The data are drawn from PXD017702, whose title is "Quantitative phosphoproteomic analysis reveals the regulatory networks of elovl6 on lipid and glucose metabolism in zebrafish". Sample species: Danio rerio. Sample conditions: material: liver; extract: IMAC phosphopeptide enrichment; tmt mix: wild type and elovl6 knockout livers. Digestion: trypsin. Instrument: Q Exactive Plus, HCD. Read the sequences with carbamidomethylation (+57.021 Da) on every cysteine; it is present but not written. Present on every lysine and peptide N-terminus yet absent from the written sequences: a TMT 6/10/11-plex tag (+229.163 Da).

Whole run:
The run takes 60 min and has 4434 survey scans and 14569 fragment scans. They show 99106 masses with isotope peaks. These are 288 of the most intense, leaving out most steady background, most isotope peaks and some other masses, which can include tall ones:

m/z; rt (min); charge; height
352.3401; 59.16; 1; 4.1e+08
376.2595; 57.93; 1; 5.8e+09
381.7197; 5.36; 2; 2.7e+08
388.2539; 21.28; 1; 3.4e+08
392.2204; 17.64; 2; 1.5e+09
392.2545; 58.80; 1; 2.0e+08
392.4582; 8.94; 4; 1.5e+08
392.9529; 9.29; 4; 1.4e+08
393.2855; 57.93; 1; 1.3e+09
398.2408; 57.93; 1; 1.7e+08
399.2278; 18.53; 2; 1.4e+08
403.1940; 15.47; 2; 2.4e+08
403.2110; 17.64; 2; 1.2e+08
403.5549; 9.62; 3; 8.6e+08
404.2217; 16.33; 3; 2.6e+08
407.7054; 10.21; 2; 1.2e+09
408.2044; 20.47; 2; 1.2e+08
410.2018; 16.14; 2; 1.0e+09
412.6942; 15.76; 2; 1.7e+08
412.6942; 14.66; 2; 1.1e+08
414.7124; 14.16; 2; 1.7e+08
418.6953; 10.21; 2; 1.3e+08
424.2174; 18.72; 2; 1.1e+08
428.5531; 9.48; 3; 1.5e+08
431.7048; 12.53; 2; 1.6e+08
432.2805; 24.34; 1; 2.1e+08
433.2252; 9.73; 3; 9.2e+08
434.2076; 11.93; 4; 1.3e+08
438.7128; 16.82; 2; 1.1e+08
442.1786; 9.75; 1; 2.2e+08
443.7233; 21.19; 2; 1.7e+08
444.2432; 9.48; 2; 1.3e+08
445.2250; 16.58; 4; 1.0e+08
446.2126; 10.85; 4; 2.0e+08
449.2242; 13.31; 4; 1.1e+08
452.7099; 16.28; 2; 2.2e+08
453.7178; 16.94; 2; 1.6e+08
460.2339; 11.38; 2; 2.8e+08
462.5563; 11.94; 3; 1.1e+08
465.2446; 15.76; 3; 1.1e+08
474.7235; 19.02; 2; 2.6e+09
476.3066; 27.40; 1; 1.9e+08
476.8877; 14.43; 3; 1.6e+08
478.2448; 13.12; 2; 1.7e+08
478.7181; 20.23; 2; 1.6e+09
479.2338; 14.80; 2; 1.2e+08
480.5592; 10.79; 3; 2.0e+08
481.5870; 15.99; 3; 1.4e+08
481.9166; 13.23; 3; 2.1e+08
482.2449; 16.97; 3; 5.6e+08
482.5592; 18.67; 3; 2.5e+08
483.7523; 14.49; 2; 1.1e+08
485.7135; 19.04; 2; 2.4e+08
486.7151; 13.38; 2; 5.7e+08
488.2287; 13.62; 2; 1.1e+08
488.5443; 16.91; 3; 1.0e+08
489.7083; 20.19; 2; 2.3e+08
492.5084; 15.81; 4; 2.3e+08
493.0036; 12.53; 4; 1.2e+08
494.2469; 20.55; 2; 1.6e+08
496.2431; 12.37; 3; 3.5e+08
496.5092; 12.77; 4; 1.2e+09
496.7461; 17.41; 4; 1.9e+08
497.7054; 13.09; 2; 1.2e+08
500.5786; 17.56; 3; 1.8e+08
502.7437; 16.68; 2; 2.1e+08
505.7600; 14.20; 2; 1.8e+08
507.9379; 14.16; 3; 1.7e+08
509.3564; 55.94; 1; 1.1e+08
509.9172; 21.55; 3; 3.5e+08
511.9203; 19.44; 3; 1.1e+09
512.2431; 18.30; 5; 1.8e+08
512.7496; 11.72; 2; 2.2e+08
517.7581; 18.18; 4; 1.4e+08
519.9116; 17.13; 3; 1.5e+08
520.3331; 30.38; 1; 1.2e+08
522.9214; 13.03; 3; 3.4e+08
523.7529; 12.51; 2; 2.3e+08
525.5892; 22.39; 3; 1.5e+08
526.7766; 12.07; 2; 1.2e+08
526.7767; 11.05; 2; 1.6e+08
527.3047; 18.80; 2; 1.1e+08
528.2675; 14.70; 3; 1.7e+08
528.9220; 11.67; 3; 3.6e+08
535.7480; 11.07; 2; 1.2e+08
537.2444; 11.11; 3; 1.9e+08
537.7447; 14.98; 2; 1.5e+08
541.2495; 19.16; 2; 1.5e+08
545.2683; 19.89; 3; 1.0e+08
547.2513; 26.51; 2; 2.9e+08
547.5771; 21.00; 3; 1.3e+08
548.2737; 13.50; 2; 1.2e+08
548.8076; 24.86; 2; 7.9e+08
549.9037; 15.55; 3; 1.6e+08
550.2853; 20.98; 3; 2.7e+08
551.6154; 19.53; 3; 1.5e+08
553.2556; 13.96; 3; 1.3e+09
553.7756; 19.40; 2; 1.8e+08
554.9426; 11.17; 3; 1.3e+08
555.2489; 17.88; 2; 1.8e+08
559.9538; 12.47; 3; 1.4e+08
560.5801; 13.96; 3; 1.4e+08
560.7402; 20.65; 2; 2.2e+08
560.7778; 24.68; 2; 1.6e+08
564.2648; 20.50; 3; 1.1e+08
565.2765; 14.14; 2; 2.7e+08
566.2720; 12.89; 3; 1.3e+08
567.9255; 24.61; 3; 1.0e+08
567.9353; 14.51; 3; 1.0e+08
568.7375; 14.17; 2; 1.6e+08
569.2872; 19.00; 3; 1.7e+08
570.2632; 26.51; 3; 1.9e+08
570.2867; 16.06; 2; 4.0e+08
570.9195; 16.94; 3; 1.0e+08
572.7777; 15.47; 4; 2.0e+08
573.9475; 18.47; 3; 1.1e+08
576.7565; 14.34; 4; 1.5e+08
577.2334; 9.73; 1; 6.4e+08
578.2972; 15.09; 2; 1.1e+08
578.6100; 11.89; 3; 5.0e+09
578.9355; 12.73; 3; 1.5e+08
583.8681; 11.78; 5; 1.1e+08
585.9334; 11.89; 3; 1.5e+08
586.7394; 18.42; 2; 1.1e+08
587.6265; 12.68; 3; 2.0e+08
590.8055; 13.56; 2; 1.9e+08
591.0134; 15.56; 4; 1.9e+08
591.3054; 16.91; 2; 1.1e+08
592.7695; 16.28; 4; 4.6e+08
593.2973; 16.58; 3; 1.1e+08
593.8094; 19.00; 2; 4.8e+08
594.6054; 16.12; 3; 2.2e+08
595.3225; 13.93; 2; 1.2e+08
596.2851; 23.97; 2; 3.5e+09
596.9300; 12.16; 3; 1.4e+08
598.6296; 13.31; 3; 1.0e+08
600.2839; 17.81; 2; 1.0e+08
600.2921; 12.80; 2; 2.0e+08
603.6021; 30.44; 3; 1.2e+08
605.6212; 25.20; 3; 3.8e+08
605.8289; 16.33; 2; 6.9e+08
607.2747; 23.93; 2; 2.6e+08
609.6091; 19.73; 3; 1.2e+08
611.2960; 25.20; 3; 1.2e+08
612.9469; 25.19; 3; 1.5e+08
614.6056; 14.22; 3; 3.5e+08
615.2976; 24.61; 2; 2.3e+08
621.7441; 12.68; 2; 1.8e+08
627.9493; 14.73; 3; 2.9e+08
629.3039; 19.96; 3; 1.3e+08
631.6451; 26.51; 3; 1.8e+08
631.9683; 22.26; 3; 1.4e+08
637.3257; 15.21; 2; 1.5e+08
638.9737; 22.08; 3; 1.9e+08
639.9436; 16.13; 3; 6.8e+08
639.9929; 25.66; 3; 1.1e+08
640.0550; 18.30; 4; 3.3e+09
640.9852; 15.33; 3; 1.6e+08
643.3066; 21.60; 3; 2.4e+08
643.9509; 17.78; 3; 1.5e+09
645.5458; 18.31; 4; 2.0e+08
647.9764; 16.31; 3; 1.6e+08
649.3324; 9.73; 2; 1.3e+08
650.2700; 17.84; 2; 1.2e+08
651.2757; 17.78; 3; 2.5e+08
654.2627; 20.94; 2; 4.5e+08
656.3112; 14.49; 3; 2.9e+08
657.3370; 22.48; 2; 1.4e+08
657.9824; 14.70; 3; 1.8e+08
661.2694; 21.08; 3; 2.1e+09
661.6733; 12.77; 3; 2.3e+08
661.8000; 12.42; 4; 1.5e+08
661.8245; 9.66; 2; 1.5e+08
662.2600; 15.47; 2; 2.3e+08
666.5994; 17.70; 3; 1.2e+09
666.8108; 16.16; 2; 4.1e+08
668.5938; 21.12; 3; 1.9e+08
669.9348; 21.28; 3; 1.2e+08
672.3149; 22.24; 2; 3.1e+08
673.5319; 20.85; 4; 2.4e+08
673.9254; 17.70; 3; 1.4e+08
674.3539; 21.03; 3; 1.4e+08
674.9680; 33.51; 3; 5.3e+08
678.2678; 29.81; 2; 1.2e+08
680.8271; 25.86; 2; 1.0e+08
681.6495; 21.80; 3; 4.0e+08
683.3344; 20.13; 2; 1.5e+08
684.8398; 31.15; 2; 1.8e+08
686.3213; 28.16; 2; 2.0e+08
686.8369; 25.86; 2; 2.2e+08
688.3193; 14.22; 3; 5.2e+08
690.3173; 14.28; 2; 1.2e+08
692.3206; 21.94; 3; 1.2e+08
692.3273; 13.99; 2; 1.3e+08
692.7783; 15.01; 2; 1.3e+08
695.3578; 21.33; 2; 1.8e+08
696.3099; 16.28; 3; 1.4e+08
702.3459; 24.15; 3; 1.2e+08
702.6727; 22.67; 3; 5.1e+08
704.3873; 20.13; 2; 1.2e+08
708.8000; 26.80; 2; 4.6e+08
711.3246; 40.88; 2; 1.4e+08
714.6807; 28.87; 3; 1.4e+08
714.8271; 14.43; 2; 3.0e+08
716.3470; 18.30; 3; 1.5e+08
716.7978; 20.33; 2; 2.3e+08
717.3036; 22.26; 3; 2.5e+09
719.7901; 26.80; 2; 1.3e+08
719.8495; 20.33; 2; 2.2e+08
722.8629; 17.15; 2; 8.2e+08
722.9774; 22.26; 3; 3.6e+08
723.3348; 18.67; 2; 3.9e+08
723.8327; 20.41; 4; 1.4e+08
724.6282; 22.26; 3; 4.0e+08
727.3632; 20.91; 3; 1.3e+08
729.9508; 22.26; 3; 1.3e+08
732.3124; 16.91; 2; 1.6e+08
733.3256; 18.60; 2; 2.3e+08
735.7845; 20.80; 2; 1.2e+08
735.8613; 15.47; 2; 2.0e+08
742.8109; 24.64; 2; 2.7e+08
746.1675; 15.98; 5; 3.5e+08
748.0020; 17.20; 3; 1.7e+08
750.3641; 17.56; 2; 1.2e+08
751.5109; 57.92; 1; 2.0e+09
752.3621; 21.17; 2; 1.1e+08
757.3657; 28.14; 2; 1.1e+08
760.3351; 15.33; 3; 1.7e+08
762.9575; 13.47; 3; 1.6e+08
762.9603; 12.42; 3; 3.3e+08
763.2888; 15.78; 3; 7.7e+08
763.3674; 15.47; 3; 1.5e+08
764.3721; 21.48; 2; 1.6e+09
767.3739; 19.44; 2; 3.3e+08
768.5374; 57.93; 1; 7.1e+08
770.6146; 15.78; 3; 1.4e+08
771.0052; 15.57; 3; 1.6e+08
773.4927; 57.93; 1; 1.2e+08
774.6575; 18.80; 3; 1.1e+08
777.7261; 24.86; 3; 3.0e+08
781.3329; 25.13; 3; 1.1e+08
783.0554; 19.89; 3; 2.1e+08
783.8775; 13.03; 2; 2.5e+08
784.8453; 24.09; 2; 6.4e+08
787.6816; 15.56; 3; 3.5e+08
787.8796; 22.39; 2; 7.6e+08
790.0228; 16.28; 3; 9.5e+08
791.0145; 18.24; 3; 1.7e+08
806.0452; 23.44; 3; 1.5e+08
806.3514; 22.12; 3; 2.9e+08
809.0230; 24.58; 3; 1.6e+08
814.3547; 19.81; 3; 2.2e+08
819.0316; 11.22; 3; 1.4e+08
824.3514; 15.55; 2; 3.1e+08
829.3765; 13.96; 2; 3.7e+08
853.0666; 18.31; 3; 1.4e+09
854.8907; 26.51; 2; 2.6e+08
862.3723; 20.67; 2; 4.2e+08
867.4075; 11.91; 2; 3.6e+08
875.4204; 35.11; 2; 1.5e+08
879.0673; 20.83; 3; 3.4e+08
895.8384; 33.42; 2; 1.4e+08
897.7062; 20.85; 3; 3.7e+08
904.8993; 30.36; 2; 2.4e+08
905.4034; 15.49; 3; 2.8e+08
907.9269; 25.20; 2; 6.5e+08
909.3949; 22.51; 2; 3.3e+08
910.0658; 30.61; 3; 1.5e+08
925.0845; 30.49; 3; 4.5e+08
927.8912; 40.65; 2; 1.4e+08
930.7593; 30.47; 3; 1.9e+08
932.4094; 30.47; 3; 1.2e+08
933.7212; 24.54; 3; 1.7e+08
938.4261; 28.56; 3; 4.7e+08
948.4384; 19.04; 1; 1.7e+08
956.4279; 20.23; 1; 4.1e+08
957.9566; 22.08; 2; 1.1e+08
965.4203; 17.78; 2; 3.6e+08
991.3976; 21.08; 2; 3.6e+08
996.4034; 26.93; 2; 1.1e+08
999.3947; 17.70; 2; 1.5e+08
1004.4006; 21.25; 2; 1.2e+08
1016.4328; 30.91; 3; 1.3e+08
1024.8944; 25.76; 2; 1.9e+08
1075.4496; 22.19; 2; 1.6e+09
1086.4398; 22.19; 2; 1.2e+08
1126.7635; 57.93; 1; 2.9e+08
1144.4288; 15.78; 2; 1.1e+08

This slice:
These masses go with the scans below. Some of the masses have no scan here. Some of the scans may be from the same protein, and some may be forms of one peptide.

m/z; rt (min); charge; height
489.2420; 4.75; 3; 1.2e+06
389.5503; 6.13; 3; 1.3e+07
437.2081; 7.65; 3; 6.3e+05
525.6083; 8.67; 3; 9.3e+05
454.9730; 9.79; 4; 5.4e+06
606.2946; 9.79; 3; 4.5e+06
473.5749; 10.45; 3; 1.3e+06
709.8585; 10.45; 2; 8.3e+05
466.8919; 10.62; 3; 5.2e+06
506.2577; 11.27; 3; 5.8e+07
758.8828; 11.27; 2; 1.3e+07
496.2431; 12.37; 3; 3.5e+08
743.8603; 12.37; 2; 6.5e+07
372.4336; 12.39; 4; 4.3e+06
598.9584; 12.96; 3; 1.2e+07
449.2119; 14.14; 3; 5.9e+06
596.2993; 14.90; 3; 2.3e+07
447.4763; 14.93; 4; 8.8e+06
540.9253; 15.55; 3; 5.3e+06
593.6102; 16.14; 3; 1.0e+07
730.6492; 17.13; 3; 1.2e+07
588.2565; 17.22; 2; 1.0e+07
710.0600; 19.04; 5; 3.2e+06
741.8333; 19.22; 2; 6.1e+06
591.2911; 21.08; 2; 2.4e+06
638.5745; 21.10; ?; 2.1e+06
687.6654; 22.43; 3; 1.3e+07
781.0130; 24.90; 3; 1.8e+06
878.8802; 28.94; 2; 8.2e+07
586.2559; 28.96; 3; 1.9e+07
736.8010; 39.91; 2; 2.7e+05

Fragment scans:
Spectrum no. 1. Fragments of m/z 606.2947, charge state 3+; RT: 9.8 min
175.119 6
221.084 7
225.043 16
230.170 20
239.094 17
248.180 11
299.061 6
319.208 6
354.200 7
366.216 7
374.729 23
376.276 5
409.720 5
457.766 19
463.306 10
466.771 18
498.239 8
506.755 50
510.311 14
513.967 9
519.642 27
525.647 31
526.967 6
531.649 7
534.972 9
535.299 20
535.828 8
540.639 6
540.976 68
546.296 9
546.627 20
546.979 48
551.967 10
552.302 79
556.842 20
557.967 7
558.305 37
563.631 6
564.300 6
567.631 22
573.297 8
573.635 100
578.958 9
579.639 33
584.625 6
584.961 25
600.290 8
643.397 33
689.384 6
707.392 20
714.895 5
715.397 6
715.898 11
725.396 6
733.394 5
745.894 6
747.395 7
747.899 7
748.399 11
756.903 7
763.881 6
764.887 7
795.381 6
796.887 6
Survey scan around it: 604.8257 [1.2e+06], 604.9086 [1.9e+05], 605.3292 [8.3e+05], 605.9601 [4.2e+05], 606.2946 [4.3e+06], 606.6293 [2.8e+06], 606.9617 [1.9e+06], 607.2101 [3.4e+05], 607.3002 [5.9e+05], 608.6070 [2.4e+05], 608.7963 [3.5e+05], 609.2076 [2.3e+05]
Assigned peaks: y1 at 376.276; y2 at 463.306; y4 at 707.392; y4++ at 354.200; y4-CH4SO at 643.397; y4-H2O at 689.384; b4-H3PO4++ at 374.729; b6-H3PO4++ at 506.755; precursor-H3PO4+++ at 573.635; precursor-CH4SO+++ at 584.961; precursor-H2O+++ at 600.290; cleaved tag at 230.170
Top hit: HRRS(+79.97)PS(+79.97)PM(+15.99)SK (very likely, 90%)

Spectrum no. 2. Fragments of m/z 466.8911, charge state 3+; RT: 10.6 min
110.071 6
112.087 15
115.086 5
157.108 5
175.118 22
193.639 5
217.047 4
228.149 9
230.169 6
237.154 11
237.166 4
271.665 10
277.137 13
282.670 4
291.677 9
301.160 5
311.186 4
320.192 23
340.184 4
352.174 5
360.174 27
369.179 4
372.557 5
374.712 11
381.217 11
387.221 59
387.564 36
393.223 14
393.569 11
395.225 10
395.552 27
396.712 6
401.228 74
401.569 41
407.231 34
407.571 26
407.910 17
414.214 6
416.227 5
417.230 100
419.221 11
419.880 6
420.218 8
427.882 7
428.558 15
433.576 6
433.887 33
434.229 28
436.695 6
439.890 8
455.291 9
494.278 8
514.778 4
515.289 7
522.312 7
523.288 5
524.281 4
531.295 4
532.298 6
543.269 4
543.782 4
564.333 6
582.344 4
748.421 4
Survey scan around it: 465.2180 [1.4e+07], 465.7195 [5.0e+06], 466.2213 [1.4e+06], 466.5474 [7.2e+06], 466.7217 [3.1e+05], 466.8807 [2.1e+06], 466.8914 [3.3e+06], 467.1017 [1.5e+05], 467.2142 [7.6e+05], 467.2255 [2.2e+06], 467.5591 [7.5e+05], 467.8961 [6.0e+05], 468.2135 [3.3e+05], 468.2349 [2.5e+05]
Assigned peaks: y1 at 175.118; y5 at 582.344; y5++ at 291.677; b1++ at 193.639; b2++ at 277.137; y1-H2O at 157.108; y7-H3PO4 at 748.421; y7-H3PO4++ at 374.712; b2-H3PO4 at 455.291; b2-H3PO4++ at 228.149; b4-H3PO4++ at 360.174; precursor-H3PO4+++ at 434.229; R-NH3 immonium at 112.087; cleaved tag at 230.169
Top hit: RS(+79.97)PS(+79.97)PPGRR (long shot, 35%); none of these (likely, 65%)

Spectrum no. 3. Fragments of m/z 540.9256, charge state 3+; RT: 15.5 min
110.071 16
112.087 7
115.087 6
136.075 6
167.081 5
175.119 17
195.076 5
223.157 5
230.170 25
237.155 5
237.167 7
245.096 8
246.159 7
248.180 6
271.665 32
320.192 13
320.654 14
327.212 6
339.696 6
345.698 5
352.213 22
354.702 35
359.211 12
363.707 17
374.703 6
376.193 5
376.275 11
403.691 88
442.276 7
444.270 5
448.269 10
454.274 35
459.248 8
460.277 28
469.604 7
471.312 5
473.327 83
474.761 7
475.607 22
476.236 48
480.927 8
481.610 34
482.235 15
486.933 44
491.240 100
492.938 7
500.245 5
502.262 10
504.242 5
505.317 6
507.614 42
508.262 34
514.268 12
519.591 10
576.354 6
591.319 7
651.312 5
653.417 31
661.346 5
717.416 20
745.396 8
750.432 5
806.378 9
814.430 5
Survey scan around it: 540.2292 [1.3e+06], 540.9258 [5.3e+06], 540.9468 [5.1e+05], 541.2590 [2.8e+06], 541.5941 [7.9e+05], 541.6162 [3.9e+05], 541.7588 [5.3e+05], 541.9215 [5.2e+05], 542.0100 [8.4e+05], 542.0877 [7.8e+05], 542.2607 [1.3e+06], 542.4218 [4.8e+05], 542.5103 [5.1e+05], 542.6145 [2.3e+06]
Assigned peaks: y1 at 376.275; y2 at 473.327; y2++ at 237.167; y4 at 717.416; y4++ at 359.211; y6++ at 491.240; b2++ at 237.155; b3++ at 320.654; y4-CH4SO at 653.417; y4-CH4SO++ at 327.212; y6-H2O++ at 482.235; b3-H3PO4++ at 271.665; b4-H3PO4++ at 320.192; b5-H3PO4 at 806.378; b5-H3PO4++ at 403.691; precursor-H3PO4+++ at 508.262; precursor-CH4SO+++ at 519.591; int(PM(+15.99)) at 245.096; R-NH3 immonium at 112.087; cleaved tag at 230.170
Top hit: RSS(+79.97)PS(+79.97)PM(+15.99)PK (very likely, 95%)

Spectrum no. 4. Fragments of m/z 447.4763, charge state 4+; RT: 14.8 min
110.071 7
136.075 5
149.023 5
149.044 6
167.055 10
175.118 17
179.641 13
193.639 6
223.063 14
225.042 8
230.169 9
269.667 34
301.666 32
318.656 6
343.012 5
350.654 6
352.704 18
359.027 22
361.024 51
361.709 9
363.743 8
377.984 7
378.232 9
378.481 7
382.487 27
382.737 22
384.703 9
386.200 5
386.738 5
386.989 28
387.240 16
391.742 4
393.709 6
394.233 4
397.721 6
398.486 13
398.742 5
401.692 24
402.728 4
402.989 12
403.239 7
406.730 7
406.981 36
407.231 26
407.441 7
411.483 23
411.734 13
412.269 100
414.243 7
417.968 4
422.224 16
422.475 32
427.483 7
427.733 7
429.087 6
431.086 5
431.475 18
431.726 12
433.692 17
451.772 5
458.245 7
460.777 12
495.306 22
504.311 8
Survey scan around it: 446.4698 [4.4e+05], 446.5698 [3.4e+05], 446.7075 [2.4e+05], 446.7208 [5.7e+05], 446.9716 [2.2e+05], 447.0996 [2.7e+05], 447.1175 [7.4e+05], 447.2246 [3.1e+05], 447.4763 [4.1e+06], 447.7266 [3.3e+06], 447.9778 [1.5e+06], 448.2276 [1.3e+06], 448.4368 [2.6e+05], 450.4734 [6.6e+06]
Assigned peaks: y1 at 175.118; y4++ at 363.743; y5++ at 412.269; b1++ at 193.639; b3++ at 350.654; y7-H3PO4++ at 495.306; b3-H3PO4++ at 301.666; b5-H3PO4++ at 433.692; precursor-CH4SO++++ at 431.475; cleaved tag at 230.169; precursor-CH4SO++++ isotope at 431.726
Top hit: RM(+15.99)S(+79.97)PS(+79.97)PPPKR (near certain, 98%)

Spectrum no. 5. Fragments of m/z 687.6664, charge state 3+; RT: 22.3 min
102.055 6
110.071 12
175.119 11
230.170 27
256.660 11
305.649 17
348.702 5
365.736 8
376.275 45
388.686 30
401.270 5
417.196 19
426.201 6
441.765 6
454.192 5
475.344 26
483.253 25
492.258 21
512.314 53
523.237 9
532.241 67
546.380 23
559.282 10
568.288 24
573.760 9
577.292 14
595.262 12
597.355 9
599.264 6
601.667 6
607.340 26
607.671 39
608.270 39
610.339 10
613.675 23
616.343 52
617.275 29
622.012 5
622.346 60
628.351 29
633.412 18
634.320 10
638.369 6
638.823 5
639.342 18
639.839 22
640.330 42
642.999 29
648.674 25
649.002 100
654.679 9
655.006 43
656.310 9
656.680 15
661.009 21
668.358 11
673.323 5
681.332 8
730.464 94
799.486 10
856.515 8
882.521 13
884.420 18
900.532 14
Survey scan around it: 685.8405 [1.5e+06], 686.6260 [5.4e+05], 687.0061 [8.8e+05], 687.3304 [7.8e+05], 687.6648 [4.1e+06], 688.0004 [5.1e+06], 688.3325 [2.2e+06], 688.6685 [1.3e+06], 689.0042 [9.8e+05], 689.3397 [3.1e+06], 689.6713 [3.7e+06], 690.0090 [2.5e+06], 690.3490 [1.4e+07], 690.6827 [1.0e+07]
Assigned peaks: y1 at 376.275; y2 at 475.344; y3 at 546.380; y4 at 633.412; y5 at 730.464; y5++ at 365.736; b3++ at 305.649; b6++ at 426.201; b8++ at 532.241; y6-H3PO4 at 799.486; y7-H3PO4 at 900.532; b3-H3PO4 at 512.314; b3-H3PO4++ at 256.660; b5-H3PO4++ at 348.702; b5-H2O++ at 388.686; b6-H2O++ at 417.196; b8-H3PO4++ at 483.253; b8-H2O++ at 523.237; b9-H2O++ at 573.760; b10-H3PO4++ at 617.275; precursor-H3PO4+++ at 655.006; int(PSGPD) at 454.192; cleaved tag at 230.170
Top hit: GRS(+79.97)PSGPDTS(+79.97)PSAVK (likely, 65%); GRS(+79.97)PSGPDT(+79.97)SPSAVK (long shot, 25%); GRS(+79.97)PS(+79.97)GPDTSPSAVK (long shot, 5%)
The site of the modification is ambiguous.

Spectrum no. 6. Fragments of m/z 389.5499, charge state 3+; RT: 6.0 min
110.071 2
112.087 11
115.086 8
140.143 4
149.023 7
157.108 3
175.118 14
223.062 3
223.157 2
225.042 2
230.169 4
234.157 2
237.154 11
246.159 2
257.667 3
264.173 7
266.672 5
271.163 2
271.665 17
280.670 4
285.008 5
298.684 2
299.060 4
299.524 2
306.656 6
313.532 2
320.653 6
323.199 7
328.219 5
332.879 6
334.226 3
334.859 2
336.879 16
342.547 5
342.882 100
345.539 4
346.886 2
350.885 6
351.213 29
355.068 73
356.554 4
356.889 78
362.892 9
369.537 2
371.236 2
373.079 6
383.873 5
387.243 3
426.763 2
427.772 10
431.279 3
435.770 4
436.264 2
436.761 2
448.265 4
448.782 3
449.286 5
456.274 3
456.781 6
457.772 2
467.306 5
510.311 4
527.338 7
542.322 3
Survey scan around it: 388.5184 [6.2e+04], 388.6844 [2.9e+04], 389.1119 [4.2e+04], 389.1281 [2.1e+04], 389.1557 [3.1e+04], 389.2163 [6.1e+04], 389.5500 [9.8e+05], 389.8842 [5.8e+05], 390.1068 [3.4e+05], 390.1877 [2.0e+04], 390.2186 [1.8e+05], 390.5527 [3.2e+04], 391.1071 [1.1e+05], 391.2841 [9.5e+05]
Assigned peaks: none
Top hit: no reliable match

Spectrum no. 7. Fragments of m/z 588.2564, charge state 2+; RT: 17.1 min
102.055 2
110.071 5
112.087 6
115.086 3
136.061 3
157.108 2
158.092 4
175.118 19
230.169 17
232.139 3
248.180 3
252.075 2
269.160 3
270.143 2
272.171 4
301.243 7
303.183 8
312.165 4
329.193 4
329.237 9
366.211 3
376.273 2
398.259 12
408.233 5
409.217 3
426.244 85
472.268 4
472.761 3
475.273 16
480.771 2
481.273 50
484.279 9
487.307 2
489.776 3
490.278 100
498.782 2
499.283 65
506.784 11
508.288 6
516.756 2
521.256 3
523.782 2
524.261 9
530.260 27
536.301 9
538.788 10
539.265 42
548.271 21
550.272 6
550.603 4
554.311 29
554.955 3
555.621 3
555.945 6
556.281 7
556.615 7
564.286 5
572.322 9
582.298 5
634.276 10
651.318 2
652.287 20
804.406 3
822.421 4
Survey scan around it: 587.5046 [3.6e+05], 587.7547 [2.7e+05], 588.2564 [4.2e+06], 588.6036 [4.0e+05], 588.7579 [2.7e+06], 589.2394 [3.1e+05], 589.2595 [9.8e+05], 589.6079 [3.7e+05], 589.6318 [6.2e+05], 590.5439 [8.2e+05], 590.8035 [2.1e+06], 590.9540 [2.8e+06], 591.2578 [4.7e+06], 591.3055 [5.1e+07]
Assigned peaks: y1 at 175.118; y2 at 232.139; y3 at 329.193; y4 at 426.244; b1 at 329.237; y1-H2O at 157.108; y1-NH3 at 158.092; y3-NH3 at 312.165; y4-H2O at 408.233; y4-NH3 at 409.217; y6-H3PO4 at 582.298; b2-H3PO4 at 398.259; b4-H3PO4 at 652.287; a1 at 301.243; precursor-H3PO4++ at 539.265; R-NH3 immonium at 112.087; cleaved tag at 230.169
Top hit: VS(+79.97)SS(+79.97)PPGR (very likely, 90%); VS(+79.97)S(+79.97)SPPGR (long shot, 5%)
The site of the modification is ambiguous.

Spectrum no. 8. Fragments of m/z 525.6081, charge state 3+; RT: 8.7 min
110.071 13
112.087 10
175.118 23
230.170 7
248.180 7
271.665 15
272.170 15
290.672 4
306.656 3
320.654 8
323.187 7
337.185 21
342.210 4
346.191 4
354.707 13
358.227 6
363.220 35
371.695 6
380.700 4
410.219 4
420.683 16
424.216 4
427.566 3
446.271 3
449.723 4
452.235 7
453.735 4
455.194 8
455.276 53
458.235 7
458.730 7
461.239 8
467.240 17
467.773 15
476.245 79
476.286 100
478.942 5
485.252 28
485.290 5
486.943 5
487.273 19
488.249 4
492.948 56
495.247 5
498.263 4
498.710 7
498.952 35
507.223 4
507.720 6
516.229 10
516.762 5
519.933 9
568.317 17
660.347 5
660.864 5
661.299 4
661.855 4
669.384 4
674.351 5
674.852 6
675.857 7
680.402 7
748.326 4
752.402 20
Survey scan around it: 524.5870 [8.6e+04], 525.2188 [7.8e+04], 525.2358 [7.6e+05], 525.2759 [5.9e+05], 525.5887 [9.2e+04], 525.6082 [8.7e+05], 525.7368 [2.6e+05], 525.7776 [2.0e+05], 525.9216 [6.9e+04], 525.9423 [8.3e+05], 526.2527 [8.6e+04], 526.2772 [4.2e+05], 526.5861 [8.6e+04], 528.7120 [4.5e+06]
Assigned peaks: none
Top hit: no confident match

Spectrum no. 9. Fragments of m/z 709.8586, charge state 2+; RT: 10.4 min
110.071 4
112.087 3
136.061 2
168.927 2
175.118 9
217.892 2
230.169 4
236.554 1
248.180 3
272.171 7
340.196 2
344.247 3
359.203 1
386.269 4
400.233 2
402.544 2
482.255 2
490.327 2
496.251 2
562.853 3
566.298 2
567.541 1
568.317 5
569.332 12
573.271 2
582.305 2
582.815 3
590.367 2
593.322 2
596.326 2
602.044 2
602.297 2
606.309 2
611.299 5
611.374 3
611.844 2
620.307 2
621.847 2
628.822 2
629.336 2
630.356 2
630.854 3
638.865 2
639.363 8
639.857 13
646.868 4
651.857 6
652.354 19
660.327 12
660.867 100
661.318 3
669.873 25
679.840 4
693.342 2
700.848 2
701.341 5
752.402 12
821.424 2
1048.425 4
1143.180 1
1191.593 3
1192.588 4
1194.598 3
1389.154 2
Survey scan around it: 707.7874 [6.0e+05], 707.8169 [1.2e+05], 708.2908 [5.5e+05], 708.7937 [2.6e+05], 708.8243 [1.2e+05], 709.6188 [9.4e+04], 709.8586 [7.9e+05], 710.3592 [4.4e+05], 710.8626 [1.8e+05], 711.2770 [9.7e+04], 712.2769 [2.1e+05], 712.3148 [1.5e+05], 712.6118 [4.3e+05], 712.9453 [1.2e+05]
Assigned peaks: y1 at 175.118; y3 at 400.233; y5 at 568.317; y7 at 752.402; b1 at 386.269; y8-H3PO4 at 821.424; b3-H3PO4 at 569.332; precursor-H3PO4++ at 660.867; precursor-H2O++ at 700.848; precursor-NH3++ at 701.341; R-NH3 immonium at 112.087; cleaved tag at 230.169
Top hit: RNS(+79.97)PSPAPQR (near certain, 98%)

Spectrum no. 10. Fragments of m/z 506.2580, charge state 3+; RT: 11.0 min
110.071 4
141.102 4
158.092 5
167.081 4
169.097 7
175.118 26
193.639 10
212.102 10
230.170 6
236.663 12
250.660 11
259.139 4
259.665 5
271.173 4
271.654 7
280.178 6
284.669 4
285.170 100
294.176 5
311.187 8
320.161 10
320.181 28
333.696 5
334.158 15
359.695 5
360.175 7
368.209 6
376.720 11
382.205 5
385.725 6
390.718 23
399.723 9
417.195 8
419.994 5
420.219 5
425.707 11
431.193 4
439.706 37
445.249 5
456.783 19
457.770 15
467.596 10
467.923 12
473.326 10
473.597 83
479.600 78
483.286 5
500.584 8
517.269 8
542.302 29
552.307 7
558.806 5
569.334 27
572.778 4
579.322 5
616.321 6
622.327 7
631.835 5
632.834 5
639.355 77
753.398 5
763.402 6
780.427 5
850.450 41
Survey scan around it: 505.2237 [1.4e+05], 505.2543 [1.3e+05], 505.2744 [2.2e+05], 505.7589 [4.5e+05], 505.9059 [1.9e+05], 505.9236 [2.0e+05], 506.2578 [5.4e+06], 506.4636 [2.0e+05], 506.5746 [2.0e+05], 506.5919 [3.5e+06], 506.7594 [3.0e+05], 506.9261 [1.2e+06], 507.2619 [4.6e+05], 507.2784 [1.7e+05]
Assigned peaks: y1 at 175.118; y4 at 445.249; y5 at 542.302; y5++ at 271.654; y6 at 639.355; y6++ at 320.181; y7 at 753.398; y8 at 850.450; b1++ at 193.639; b2++ at 250.660; b3++ at 334.158; b5++ at 439.706; y1-NH3 at 158.092; y6-NH3 at 622.327; b2-NH3 at 483.286; b3-H3PO4 at 569.334; b3-H3PO4++ at 285.170; b4-H3PO4++ at 333.696; b5-H3PO4 at 780.427; b5-H3PO4++ at 390.718; b5-NH3++ at 431.193; b9-H3PO4++ at 558.806; precursor-H3PO4+++ at 473.597; precursor-NH3+++ at 500.584; int(PA-CO) at 141.102; int(PA) at 169.097; int(PN) at 212.102; cleaved tag at 230.170
Top hit: RNS(+79.97)PNPPAAQR (near certain, 99%)

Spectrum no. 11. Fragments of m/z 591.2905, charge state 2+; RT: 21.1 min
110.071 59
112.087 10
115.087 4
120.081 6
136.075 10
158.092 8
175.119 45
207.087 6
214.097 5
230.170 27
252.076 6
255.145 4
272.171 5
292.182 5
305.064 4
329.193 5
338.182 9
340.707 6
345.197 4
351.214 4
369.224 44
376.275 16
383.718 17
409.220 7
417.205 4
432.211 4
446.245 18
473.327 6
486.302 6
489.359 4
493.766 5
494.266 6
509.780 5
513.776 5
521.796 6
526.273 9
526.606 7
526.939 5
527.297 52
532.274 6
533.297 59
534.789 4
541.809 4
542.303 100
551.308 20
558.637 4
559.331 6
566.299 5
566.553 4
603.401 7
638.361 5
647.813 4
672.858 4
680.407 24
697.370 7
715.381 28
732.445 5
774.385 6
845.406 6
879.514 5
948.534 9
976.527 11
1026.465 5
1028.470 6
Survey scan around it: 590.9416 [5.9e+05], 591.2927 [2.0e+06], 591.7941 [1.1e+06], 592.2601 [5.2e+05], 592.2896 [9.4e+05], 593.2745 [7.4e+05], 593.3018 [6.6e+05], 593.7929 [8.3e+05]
Assigned peaks: y1 at 175.119; y2 at 272.171; y3 at 369.224; b2 at 446.245; b3 at 559.331; y1-NH3 at 158.092; y2-NH3 at 255.145; y3-H2O at 351.214; y6-H3PO4 at 638.361; b5-H3PO4 at 715.381; precursor-H3PO4++ at 542.303; R-NH3 immonium at 112.087; cleaved tag at 230.170
Top hit: TDLSS(+79.97)PPR (toss-up, 60%); TDLS(+79.97)SPPR (long shot, 5%); none of these (long shot, 35%)
The site of the modification is ambiguous.

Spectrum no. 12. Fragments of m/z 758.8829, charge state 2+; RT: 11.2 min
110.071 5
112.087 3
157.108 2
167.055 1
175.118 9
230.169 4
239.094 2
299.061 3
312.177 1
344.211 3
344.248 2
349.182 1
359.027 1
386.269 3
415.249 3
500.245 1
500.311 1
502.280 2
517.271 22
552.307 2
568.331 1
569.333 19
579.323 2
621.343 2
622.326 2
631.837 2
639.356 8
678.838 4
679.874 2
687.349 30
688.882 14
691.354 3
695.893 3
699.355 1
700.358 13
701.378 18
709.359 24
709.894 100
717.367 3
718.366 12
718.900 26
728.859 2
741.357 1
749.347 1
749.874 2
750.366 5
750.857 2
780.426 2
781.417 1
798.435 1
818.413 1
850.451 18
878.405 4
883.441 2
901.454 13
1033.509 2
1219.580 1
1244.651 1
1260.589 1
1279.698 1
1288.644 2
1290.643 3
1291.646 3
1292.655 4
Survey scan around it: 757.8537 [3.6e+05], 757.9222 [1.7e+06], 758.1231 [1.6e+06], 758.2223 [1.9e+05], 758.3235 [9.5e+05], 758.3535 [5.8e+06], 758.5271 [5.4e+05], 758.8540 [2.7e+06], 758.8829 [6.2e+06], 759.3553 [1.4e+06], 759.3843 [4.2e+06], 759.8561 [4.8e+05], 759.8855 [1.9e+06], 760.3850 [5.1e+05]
Same neutral mass as scan 10, at another charge and at about the same time. Recurring here: scan 10's y1, y6 and y8.
Assigned peaks: y1 at 175.118; y6 at 639.356; y8 at 850.451; b1 at 386.269; b2 at 500.311; b5 at 878.405; y1-H2O at 157.108; y6-NH3 at 622.326; y10-H3PO4 at 1033.509; b3-H3PO4 at 569.333; b5-H3PO4 at 780.426; precursor-H3PO4++ at 709.894; precursor-H2O++ at 749.874; precursor-NH3++ at 750.366; R-NH3 immonium at 112.087; cleaved tag at 230.169
Top hit: RNS(+79.97)PNPPAAQR (near certain, 99%)

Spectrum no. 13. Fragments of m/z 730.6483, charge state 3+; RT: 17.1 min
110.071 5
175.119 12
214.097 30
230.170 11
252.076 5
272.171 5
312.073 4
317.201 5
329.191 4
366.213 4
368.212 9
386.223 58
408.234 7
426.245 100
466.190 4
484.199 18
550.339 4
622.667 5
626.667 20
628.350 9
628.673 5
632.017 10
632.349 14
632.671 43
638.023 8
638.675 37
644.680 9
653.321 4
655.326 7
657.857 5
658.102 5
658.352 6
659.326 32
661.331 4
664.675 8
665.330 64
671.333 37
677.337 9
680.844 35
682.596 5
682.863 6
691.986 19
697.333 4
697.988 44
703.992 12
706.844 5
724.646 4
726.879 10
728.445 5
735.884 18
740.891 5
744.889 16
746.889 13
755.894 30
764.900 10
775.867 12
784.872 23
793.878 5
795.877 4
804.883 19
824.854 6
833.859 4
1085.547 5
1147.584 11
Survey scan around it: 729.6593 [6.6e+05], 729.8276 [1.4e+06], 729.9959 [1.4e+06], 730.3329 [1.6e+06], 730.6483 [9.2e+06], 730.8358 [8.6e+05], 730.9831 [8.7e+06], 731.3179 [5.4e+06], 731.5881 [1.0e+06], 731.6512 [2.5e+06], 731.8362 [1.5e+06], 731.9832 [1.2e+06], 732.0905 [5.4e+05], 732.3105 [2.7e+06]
Assigned peaks: y1 at 175.119; y3 at 329.191; y4 at 426.245; b1 at 317.201; b2 at 484.199; y4-H2O at 408.234; y15-H3PO4++ at 804.883; b2-H3PO4 at 386.223; b2-H2O at 466.190; b11-H3PO4++ at 706.844; b13-H3PO4++ at 833.859; precursor-H3PO4+++ at 697.988; precursor-H2O+++ at 724.646; H immonium at 110.071; cleaved tag at 230.170
Top hit: SS(+79.97)PPAHTTRVS(+79.97)SS(+79.97)PPGR (toss-up, 40%); SS(+79.97)PPAHT(+79.97)TRVSSS(+79.97)PPGR (long shot, 20%); SS(+79.97)PPAHTT(+79.97)RVSSS(+79.97)PPGR (long shot, 15%); none of these (long shot, 25%)
The site of the modification is ambiguous.

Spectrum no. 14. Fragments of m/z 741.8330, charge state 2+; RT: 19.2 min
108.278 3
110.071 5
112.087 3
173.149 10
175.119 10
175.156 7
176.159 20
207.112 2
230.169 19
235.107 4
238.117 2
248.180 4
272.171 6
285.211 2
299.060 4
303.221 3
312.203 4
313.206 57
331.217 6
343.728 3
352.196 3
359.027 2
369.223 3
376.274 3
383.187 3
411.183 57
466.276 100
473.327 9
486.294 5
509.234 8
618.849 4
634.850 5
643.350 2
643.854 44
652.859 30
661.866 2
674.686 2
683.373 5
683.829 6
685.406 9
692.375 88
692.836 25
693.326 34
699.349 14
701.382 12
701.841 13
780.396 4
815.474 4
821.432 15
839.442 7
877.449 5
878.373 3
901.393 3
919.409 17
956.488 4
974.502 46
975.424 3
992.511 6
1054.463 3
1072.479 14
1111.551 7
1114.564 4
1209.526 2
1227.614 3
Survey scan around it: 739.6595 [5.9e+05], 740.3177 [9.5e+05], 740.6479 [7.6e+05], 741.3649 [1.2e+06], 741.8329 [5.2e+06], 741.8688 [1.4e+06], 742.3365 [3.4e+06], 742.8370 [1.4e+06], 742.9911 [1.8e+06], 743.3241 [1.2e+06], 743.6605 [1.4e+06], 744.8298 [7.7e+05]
Assigned peaks: y1 at 175.119; y2 at 272.171; y3 at 369.223; y4 at 466.276; y8 at 878.373; y9 at 975.424; y10 at 1072.479; b1 at 411.183; y3-NH3 at 352.196; y8-H3PO4 at 780.396; y9-H3PO4 at 877.449; y10-H3PO4 at 974.502; y10-H2O at 1054.463; b7-H3PO4 at 919.409; a1 at 383.187; precursor-H3PO4++ at 692.836; R-NH3 immonium at 112.087; cleaved tag at 230.169
Top hit: T(+79.97)PPSSAS(+79.97)PPPR (very likely, 85%); T(+79.97)PPSS(+79.97)ASPPPR (long shot, 10%); T(+79.97)PPS(+79.97)SASPPPR (long shot, 5%)
The site of the modification is ambiguous.

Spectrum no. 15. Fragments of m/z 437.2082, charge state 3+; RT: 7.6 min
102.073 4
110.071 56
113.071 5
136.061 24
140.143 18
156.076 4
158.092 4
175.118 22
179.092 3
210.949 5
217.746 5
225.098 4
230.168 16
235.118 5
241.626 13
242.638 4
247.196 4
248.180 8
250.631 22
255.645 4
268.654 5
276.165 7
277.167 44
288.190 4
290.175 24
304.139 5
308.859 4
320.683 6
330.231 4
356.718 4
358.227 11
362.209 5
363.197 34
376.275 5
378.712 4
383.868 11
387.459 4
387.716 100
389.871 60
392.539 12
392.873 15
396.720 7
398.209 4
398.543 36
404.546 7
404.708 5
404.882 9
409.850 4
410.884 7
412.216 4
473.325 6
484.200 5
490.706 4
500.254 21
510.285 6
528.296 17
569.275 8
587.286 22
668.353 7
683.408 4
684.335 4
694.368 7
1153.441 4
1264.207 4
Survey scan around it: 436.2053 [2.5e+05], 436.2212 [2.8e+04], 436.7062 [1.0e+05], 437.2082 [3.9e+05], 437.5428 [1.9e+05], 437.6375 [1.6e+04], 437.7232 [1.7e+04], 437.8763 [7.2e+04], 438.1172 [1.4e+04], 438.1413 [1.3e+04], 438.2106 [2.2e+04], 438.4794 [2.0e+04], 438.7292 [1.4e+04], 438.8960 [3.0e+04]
Assigned peaks: y1 at 175.118; y2 at 276.165; y3 at 363.197; y4 at 500.254; y4++ at 250.631; y5 at 587.286; y6 at 684.335; b1 at 358.227; y1-NH3 at 158.092; y4-H2O++ at 241.626; y5-H2O at 569.275; b3-H3PO4 at 528.296; a1 at 330.231; precursor-H3PO4+++ at 404.546; H immonium at 110.071; cleaved tag at 230.168; precursor-H3PO4+++ isotope at 404.882
Top hit: QTS(+79.97)PSHSTR (toss-up, 50%); QT(+79.97)SPSHSTR (toss-up, 45%)
The site of the modification is ambiguous.

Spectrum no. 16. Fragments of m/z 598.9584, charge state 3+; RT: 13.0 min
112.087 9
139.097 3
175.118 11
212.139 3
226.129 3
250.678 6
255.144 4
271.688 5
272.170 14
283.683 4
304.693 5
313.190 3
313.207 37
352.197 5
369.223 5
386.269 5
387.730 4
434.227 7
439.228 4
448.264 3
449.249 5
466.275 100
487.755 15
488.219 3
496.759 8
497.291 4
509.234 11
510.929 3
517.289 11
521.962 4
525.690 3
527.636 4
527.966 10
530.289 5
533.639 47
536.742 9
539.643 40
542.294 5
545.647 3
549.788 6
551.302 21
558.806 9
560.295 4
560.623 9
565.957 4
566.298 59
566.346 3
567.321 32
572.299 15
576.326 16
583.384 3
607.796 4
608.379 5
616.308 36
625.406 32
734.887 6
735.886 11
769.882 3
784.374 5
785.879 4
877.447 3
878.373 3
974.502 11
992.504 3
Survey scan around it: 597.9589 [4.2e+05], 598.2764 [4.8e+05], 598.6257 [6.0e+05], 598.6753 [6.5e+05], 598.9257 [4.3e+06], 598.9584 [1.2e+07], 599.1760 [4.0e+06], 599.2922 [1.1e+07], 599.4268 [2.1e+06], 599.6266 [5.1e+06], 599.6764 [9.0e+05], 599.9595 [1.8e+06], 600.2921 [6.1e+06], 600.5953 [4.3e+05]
Relative to scan 14, the neutral mass is about 312.20 Da heavier. Recurring here: scan 14's y1, y2, y3, y4 and y8.
Assigned peaks: y1 at 175.118; y2 at 272.170; y3 at 369.223; y4 at 466.275; y8 at 878.373; y9++ at 488.219; y10++ at 536.742; b1 at 386.269; b2++ at 271.688; y2-NH3 at 255.144; y3-NH3 at 352.197; y4-H2O at 448.264; y4-NH3 at 449.249; y9-H3PO4 at 877.447; y9-H3PO4++ at 439.228; y10-H3PO4 at 974.502; y10-H3PO4++ at 487.755; b3-H3PO4 at 625.406; b3-H3PO4++ at 313.207; b7-H3PO4++ at 497.291; b9-H3PO4++ at 616.308; precursor-H3PO4+++ at 566.298; R-NH3 immonium at 112.087
Top hit: RRT(+79.97)PPSSAS(+79.97)PPPR (near certain, 99%)

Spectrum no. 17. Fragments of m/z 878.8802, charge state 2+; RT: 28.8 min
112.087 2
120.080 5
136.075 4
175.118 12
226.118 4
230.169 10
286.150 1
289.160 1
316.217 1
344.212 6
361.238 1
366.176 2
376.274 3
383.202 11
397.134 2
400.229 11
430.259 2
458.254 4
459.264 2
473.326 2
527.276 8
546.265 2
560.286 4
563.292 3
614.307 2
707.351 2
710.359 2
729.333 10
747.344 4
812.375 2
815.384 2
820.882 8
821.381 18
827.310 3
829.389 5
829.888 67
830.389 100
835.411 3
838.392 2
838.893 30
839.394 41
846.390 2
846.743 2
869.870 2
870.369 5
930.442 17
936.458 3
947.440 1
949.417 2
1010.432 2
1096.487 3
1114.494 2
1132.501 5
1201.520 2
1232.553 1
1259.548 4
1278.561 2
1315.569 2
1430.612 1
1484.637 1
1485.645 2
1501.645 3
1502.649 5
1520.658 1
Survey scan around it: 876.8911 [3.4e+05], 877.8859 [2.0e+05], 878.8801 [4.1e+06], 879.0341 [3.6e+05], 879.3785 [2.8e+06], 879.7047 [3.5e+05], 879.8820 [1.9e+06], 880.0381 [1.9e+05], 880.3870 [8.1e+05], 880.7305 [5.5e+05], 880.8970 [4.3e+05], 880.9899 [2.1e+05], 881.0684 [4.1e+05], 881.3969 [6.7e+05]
Assigned peaks: y1 at 175.118; y3 at 400.229; y4 at 563.292; y5 at 710.359; y7 at 930.442; y9 at 1132.501; b1 at 344.212; b2 at 458.254; b5 at 827.310; y2-NH3 at 286.150; y3-NH3 at 383.202; y4-NH3 at 546.265; y9-H2O at 1114.494; y10-H3PO4 at 1201.520; y11-H3PO4 at 1315.569; b3-H3PO4 at 527.276; b4-H3PO4 at 614.307; b5-H3PO4 at 729.333; b7-H3PO4 at 949.417; b8-H3PO4 at 1096.487; b9-H3PO4 at 1259.548; a1 at 316.217; a2 at 430.259; precursor-H3PO4++ at 829.888; precursor-H2O++ at 869.870; precursor-NH3++ at 870.369; int(PQ) at 226.118; R-NH3 immonium at 112.087; F immonium at 120.080; Y immonium at 136.075; cleaved tag at 230.169; precursor-H3PO4++ isotope at 830.389
Top hit: NNS(+79.97)SDGYFYPQR (near certain, 98%)

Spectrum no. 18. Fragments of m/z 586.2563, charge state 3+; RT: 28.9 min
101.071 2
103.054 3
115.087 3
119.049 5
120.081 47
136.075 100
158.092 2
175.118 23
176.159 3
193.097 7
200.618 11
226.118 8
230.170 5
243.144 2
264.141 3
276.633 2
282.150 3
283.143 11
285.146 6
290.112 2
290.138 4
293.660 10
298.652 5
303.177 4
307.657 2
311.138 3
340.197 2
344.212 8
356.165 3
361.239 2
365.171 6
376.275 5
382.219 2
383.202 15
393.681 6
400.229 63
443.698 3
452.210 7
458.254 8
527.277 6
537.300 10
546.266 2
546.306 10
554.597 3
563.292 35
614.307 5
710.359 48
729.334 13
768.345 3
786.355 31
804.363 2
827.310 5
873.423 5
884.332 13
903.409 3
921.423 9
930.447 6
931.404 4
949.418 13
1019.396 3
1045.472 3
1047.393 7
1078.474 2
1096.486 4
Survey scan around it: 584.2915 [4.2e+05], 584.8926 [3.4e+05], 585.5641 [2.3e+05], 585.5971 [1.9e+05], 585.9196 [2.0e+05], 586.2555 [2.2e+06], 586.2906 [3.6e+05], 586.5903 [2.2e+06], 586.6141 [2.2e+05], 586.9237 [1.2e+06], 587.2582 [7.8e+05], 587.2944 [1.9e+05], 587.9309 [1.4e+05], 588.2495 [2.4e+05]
The same neutral mass as scan 17, at another charge and at about the same time. Recurring here: scan 17's b1, b2, b5, y1, y3, y4, y5 and y7.
Assigned peaks: y1 at 175.118; y2 at 303.177; y3 at 400.229; y3++ at 200.618; y4 at 563.292; y4++ at 282.150; y5 at 710.359; y6 at 873.423; y7 at 930.447; y8 at 1045.472; b1 at 344.212; b2 at 458.254; b5 at 827.310; b6 at 884.332; b7 at 1047.393; y1-NH3 at 158.092; y3-H2O at 382.219; y3-NH3 at 383.202; y4-NH3 at 546.266; b3-H3PO4 at 527.277; b4-H3PO4 at 614.307; b5-H3PO4 at 729.334; b6-H3PO4 at 786.355; b7-H3PO4 at 949.418; b8-H3PO4 at 1096.486; a7 at 1019.396; int(PQ) at 226.118; int(YF-CO) at 283.143; int(YF) at 311.138; Q immonium at 101.071; F immonium at 120.081; Y immonium at 136.075; cleaved tag at 230.170
Top hit: NNS(+79.97)SDGYFYPQR (very likely, 95%); NNSS(+79.97)DGYFYPQR (long shot, 5%)
The site of the modification is ambiguous.

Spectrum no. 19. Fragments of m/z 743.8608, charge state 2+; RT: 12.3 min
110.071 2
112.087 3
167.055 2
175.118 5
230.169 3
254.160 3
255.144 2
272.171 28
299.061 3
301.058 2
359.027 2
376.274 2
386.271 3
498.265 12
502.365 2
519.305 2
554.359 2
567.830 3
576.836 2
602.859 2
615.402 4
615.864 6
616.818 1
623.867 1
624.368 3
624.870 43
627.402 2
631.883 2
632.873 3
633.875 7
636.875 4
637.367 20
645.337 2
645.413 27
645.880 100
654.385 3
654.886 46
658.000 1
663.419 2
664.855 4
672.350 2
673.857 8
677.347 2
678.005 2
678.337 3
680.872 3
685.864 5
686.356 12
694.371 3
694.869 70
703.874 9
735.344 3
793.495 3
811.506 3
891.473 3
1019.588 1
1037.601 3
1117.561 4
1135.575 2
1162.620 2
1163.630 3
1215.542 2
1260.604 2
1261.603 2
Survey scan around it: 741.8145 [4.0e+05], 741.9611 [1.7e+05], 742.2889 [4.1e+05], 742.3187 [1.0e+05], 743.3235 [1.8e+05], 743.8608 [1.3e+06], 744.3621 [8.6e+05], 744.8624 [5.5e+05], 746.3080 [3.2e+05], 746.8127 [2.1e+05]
Assigned peaks: y1 at 175.118; y2 at 272.171; y4 at 498.265; b1 at 386.271; b7 at 1215.542; y2-H2O at 254.160; y2-NH3 at 255.144; b3-H3PO4 at 554.359; b5-H3PO4 at 891.473; b7-H3PO4 at 1117.561; precursor-H3PO4++ at 694.869; precursor-NH3++ at 735.344; R-NH3 immonium at 112.087; cleaved tag at 230.169
Top hit: RVS(+79.97)RT(+79.97)PEPR (near certain, 99%)

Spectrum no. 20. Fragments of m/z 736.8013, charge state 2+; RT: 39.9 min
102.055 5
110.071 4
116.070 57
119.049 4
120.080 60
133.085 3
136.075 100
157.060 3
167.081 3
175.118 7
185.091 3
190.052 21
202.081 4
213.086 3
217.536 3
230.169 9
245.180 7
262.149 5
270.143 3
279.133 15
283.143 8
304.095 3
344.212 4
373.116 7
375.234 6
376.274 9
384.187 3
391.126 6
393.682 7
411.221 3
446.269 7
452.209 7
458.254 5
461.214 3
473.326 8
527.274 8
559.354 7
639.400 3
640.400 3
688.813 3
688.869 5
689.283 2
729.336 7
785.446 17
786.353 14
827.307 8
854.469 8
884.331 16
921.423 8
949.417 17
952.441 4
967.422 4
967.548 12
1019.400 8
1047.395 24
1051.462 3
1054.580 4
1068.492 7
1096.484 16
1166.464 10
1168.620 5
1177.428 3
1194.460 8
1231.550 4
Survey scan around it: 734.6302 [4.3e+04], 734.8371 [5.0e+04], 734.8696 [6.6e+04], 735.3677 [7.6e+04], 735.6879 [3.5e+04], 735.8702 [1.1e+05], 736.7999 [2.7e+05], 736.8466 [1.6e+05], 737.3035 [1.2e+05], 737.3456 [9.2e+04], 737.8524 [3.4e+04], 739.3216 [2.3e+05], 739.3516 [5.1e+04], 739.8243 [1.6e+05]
Against scan 17, the neutral mass is about 284.16 Da lighter. Recurring here: that scan's b1, b2 and b5. Shifted by that mass: scan 17's y3 to 116.070 (y1 here), y4 to 279.133 (y2 here).
Assigned peaks: y1 at 116.070; y2 at 279.133; b1 at 344.212; b2 at 458.254; b5 at 827.307; b6 at 884.331; b7 at 1047.395; b8 at 1194.460; b3-H3PO4 at 527.274; b5-H3PO4 at 729.336; b6-H3PO4 at 786.353; b7-H3PO4 at 949.417; b8-H3PO4 at 1096.484; b8-NH3 at 1177.428; a7 at 1019.400; a8 at 1166.464; F immonium at 120.080; Y immonium at 136.075; cleaved tag at 230.169
Top hit: NNS(+79.97)SDGYFYP (likely, 80%); NNSS(+79.97)DGYFYP (long shot, 20%)
The site of the modification is ambiguous.

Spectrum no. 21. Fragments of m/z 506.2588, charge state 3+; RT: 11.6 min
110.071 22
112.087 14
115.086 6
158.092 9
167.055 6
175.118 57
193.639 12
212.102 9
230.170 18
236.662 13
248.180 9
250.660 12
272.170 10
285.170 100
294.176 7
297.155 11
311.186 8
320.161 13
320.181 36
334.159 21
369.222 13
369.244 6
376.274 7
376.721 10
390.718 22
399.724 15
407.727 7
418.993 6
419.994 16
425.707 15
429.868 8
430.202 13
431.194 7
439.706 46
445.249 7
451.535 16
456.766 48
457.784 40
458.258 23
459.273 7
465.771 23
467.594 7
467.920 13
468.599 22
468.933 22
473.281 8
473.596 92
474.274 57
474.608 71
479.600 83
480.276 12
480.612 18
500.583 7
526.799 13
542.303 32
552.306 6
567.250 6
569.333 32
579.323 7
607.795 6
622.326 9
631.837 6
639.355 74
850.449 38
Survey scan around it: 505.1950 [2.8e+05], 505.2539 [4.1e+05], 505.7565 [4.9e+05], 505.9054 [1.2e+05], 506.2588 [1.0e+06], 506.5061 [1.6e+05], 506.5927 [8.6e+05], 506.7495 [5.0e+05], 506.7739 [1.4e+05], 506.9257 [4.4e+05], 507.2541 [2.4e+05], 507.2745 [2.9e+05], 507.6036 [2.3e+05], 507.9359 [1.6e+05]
The same precursor as scan 10. Shared peaks include scan 10's b3++, b5++, y1, y4, y5, y6, y6++ and y8.
Assigned peaks: y1 at 175.118; y4 at 445.249; y5 at 542.303; y6 at 639.355; y6++ at 320.181; y8 at 850.449; b1++ at 193.639; b2++ at 250.660; b3++ at 334.159; b5++ at 439.706; b9++ at 607.795; y1-NH3 at 158.092; y6-NH3 at 622.326; b3-H3PO4 at 569.333; b3-H3PO4++ at 285.170; b5-H3PO4++ at 390.718; b5-NH3++ at 431.194; precursor-H3PO4+++ at 473.596; precursor-NH3+++ at 500.583; int(PN) at 212.102; R-NH3 immonium at 112.087; cleaved tag at 230.170
Top hit: RNS(+79.97)PNPPAAQR (near certain, 99%)

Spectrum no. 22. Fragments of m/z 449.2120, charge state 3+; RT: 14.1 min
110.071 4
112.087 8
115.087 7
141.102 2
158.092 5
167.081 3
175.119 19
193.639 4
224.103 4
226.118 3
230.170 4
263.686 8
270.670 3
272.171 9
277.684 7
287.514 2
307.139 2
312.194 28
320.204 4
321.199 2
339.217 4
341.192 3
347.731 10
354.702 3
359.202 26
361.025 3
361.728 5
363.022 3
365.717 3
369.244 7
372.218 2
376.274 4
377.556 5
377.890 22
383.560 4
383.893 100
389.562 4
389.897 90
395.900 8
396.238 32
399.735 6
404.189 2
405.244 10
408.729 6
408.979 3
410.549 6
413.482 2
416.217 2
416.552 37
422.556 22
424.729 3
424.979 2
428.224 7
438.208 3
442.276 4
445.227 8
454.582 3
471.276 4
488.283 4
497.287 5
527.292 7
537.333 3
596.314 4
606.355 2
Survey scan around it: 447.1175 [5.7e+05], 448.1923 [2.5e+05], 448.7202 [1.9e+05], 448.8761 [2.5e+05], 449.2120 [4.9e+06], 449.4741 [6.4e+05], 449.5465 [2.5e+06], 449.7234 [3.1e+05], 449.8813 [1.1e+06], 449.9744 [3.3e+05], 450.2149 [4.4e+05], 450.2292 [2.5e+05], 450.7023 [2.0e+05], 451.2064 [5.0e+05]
Assigned peaks: y1 at 175.119; y3 at 359.202; b1++ at 193.639; b3++ at 277.684; y1-NH3 at 158.092; y3-H2O at 341.192; y4-H3PO4 at 428.224; y5-H3PO4 at 527.292; b3-NH3 at 537.333; b4-H3PO4++ at 312.194; b5-H3PO4++ at 361.728; b6-H3PO4++ at 445.227; precursor-H3PO4+++ at 416.552; R-NH3 immonium at 112.087; cleaved tag at 230.170
Top hit: RPAS(+79.97)VS(+79.97)PSR (toss-up, 40%); none of these (toss-up, 60%)

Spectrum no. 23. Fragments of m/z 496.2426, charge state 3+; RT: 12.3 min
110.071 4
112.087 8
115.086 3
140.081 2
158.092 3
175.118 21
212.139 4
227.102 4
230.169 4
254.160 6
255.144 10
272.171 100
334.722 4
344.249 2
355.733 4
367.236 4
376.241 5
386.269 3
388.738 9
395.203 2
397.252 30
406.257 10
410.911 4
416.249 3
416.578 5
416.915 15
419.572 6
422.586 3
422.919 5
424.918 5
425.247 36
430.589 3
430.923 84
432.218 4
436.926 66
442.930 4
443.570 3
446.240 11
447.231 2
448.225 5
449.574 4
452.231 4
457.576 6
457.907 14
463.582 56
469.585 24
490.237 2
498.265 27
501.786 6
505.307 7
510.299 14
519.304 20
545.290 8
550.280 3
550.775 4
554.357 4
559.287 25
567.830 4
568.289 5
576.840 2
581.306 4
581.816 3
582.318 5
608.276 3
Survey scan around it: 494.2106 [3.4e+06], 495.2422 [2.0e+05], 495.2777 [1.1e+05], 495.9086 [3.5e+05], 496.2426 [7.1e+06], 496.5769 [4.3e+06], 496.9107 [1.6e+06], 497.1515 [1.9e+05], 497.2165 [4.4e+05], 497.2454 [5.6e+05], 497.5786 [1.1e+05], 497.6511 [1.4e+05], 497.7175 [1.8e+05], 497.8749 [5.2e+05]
The same neutral mass as scan 19, in a different charge state and at about the same time. The peaks in common include scan 19's b1, y1, y2 and y4.
Assigned peaks: y1 at 175.118; y2 at 272.171; y4 at 498.265; b1 at 386.269; b7++ at 608.276; y1-NH3 at 158.092; y2-H2O at 254.160; y2-NH3 at 255.144; y5-H3PO4 at 581.306; b3-H3PO4 at 554.357; b4-H3PO4++ at 355.733; b5-H3PO4++ at 446.240; b7-H3PO4++ at 559.287; precursor-H3PO4+++ at 463.582; precursor-H2O+++ at 490.237; R-NH3 immonium at 112.087; cleaved tag at 230.169
Top hit: RVS(+79.97)RT(+79.97)PEPR (near certain, 99%)

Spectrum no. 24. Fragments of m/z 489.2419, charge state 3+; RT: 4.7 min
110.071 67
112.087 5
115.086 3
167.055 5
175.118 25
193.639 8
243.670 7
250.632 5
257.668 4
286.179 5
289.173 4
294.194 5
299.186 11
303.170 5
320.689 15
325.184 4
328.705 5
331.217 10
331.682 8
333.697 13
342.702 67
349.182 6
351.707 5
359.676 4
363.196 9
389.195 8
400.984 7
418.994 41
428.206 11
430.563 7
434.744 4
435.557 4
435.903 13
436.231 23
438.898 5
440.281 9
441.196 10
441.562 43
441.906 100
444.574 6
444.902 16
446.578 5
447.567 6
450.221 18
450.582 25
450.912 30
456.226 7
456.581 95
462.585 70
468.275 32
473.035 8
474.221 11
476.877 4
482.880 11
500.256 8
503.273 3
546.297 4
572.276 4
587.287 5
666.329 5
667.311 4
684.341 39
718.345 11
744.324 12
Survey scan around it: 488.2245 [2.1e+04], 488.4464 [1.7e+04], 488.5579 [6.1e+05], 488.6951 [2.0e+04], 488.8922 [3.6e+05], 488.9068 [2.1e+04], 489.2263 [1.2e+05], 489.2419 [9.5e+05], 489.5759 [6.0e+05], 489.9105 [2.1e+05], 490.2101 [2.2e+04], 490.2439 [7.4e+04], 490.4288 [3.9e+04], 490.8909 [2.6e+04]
Assigned peaks: y1 at 175.118; y3 at 363.196; y4 at 500.256; y4++ at 250.632; y5 at 587.287; y6 at 684.341; b1++ at 193.639; b2++ at 257.668; y6-H2O at 666.329; y6-NH3 at 667.311; b3-H2O++ at 299.186; b4-H3PO4++ at 342.702; b6-H3PO4++ at 434.744; b7-H3PO4++ at 503.273; precursor-H3PO4+++ at 456.581; H immonium at 110.071; R-NH3 immonium at 112.087
Top hit: RQTS(+79.97)PSHSTR (likely, 80%); RQT(+79.97)SPSHSTR (long shot, 20%)
The site of the modification is ambiguous.

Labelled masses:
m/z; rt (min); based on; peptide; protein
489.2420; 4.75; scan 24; RQTS(+79.97)PSHSTR (site uncertain); srrm1
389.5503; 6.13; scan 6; unknown; -
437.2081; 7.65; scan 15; QTS(+79.97)PSHSTR (site uncertain); srrm1
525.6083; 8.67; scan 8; unknown; -
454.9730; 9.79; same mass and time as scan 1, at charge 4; HRRS(+79.97)PS(+79.97)PM(+15.99)SK; srrm1
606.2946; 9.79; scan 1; HRRS(+79.97)PS(+79.97)PM(+15.99)SK; srrm1
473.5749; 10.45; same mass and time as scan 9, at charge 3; RNS(+79.97)PSPAPQR; srrm1
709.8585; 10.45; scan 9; RNS(+79.97)PSPAPQR; srrm1
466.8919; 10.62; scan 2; RS(+79.97)PS(+79.97)PPGRR (only a guess); srrm1, if the peptide is right
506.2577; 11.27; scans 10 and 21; RNS(+79.97)PNPPAAQR; srrm1
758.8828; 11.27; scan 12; RNS(+79.97)PNPPAAQR; srrm1
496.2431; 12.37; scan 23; RVS(+79.97)RT(+79.97)PEPR; srrm1
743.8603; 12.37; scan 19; RVS(+79.97)RT(+79.97)PEPR; srrm1
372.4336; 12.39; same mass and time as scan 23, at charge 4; RVS(+79.97)RT(+79.97)PEPR; srrm1
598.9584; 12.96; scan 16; RRT(+79.97)PPSSAS(+79.97)PPPR; srrm1
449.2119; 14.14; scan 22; RPAS(+79.97)VS(+79.97)PSR (only a guess); srrm1, if the peptide is right
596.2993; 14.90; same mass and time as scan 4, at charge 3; RM(+15.99)S(+79.97)PS(+79.97)PPPKR; srrm1
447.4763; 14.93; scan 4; RM(+15.99)S(+79.97)PS(+79.97)PPPKR; srrm1
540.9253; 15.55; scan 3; RSS(+79.97)PS(+79.97)PM(+15.99)PK; srrm1
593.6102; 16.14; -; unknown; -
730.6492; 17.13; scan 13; SS(+79.97)PPAHTTRVS(+79.97)SS(+79.97)PPGR (only a guess); srrm1, if the peptide is right
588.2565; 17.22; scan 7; VS(+79.97)SS(+79.97)PPGR (site uncertain); srrm1
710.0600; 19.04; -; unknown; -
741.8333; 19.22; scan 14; T(+79.97)PPSSAS(+79.97)PPPR (site uncertain); srrm1
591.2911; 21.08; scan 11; TDLSS(+79.97)PPR (uncertain); srrm1, if the peptide is right
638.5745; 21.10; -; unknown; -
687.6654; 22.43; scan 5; GRS(+79.97)PSGPDTS(+79.97)PSAVK (site uncertain); srrm1
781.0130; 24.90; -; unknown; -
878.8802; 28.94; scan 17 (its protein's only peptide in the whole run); NNS(+79.97)SDGYFYPQR; ldlra (rests on one peptide)
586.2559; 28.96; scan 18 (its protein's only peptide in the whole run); NNS(+79.97)SDGYFYPQR (site uncertain); ldlra (rests on one peptide)
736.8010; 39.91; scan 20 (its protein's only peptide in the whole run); NNS(+79.97)SDGYFYP (site uncertain); ldlra (rests on one peptide)

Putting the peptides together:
- Scans 1, 3, 4, 5, 7, 9, 10, 12, 14, 15, 16, 19, 21, 23 and 24: 12 peptides of Serine/arginine repetitive matrix protein 1 (srrm1, Q6PEG8). These scans cover residues 382-396, 586-595, 624-633, 645-663, 691-703, 706-716, 731-738, 751-760 and 764-772 of its 896 residues. Scans 2, 11, 13 and 22 may belong here too.
- Scans 17, 18 and 20: 2 peptides of Low density lipoprotein receptor a (ldlra, E9QGD4). These scans cover residues 850-861 of its 870 residues.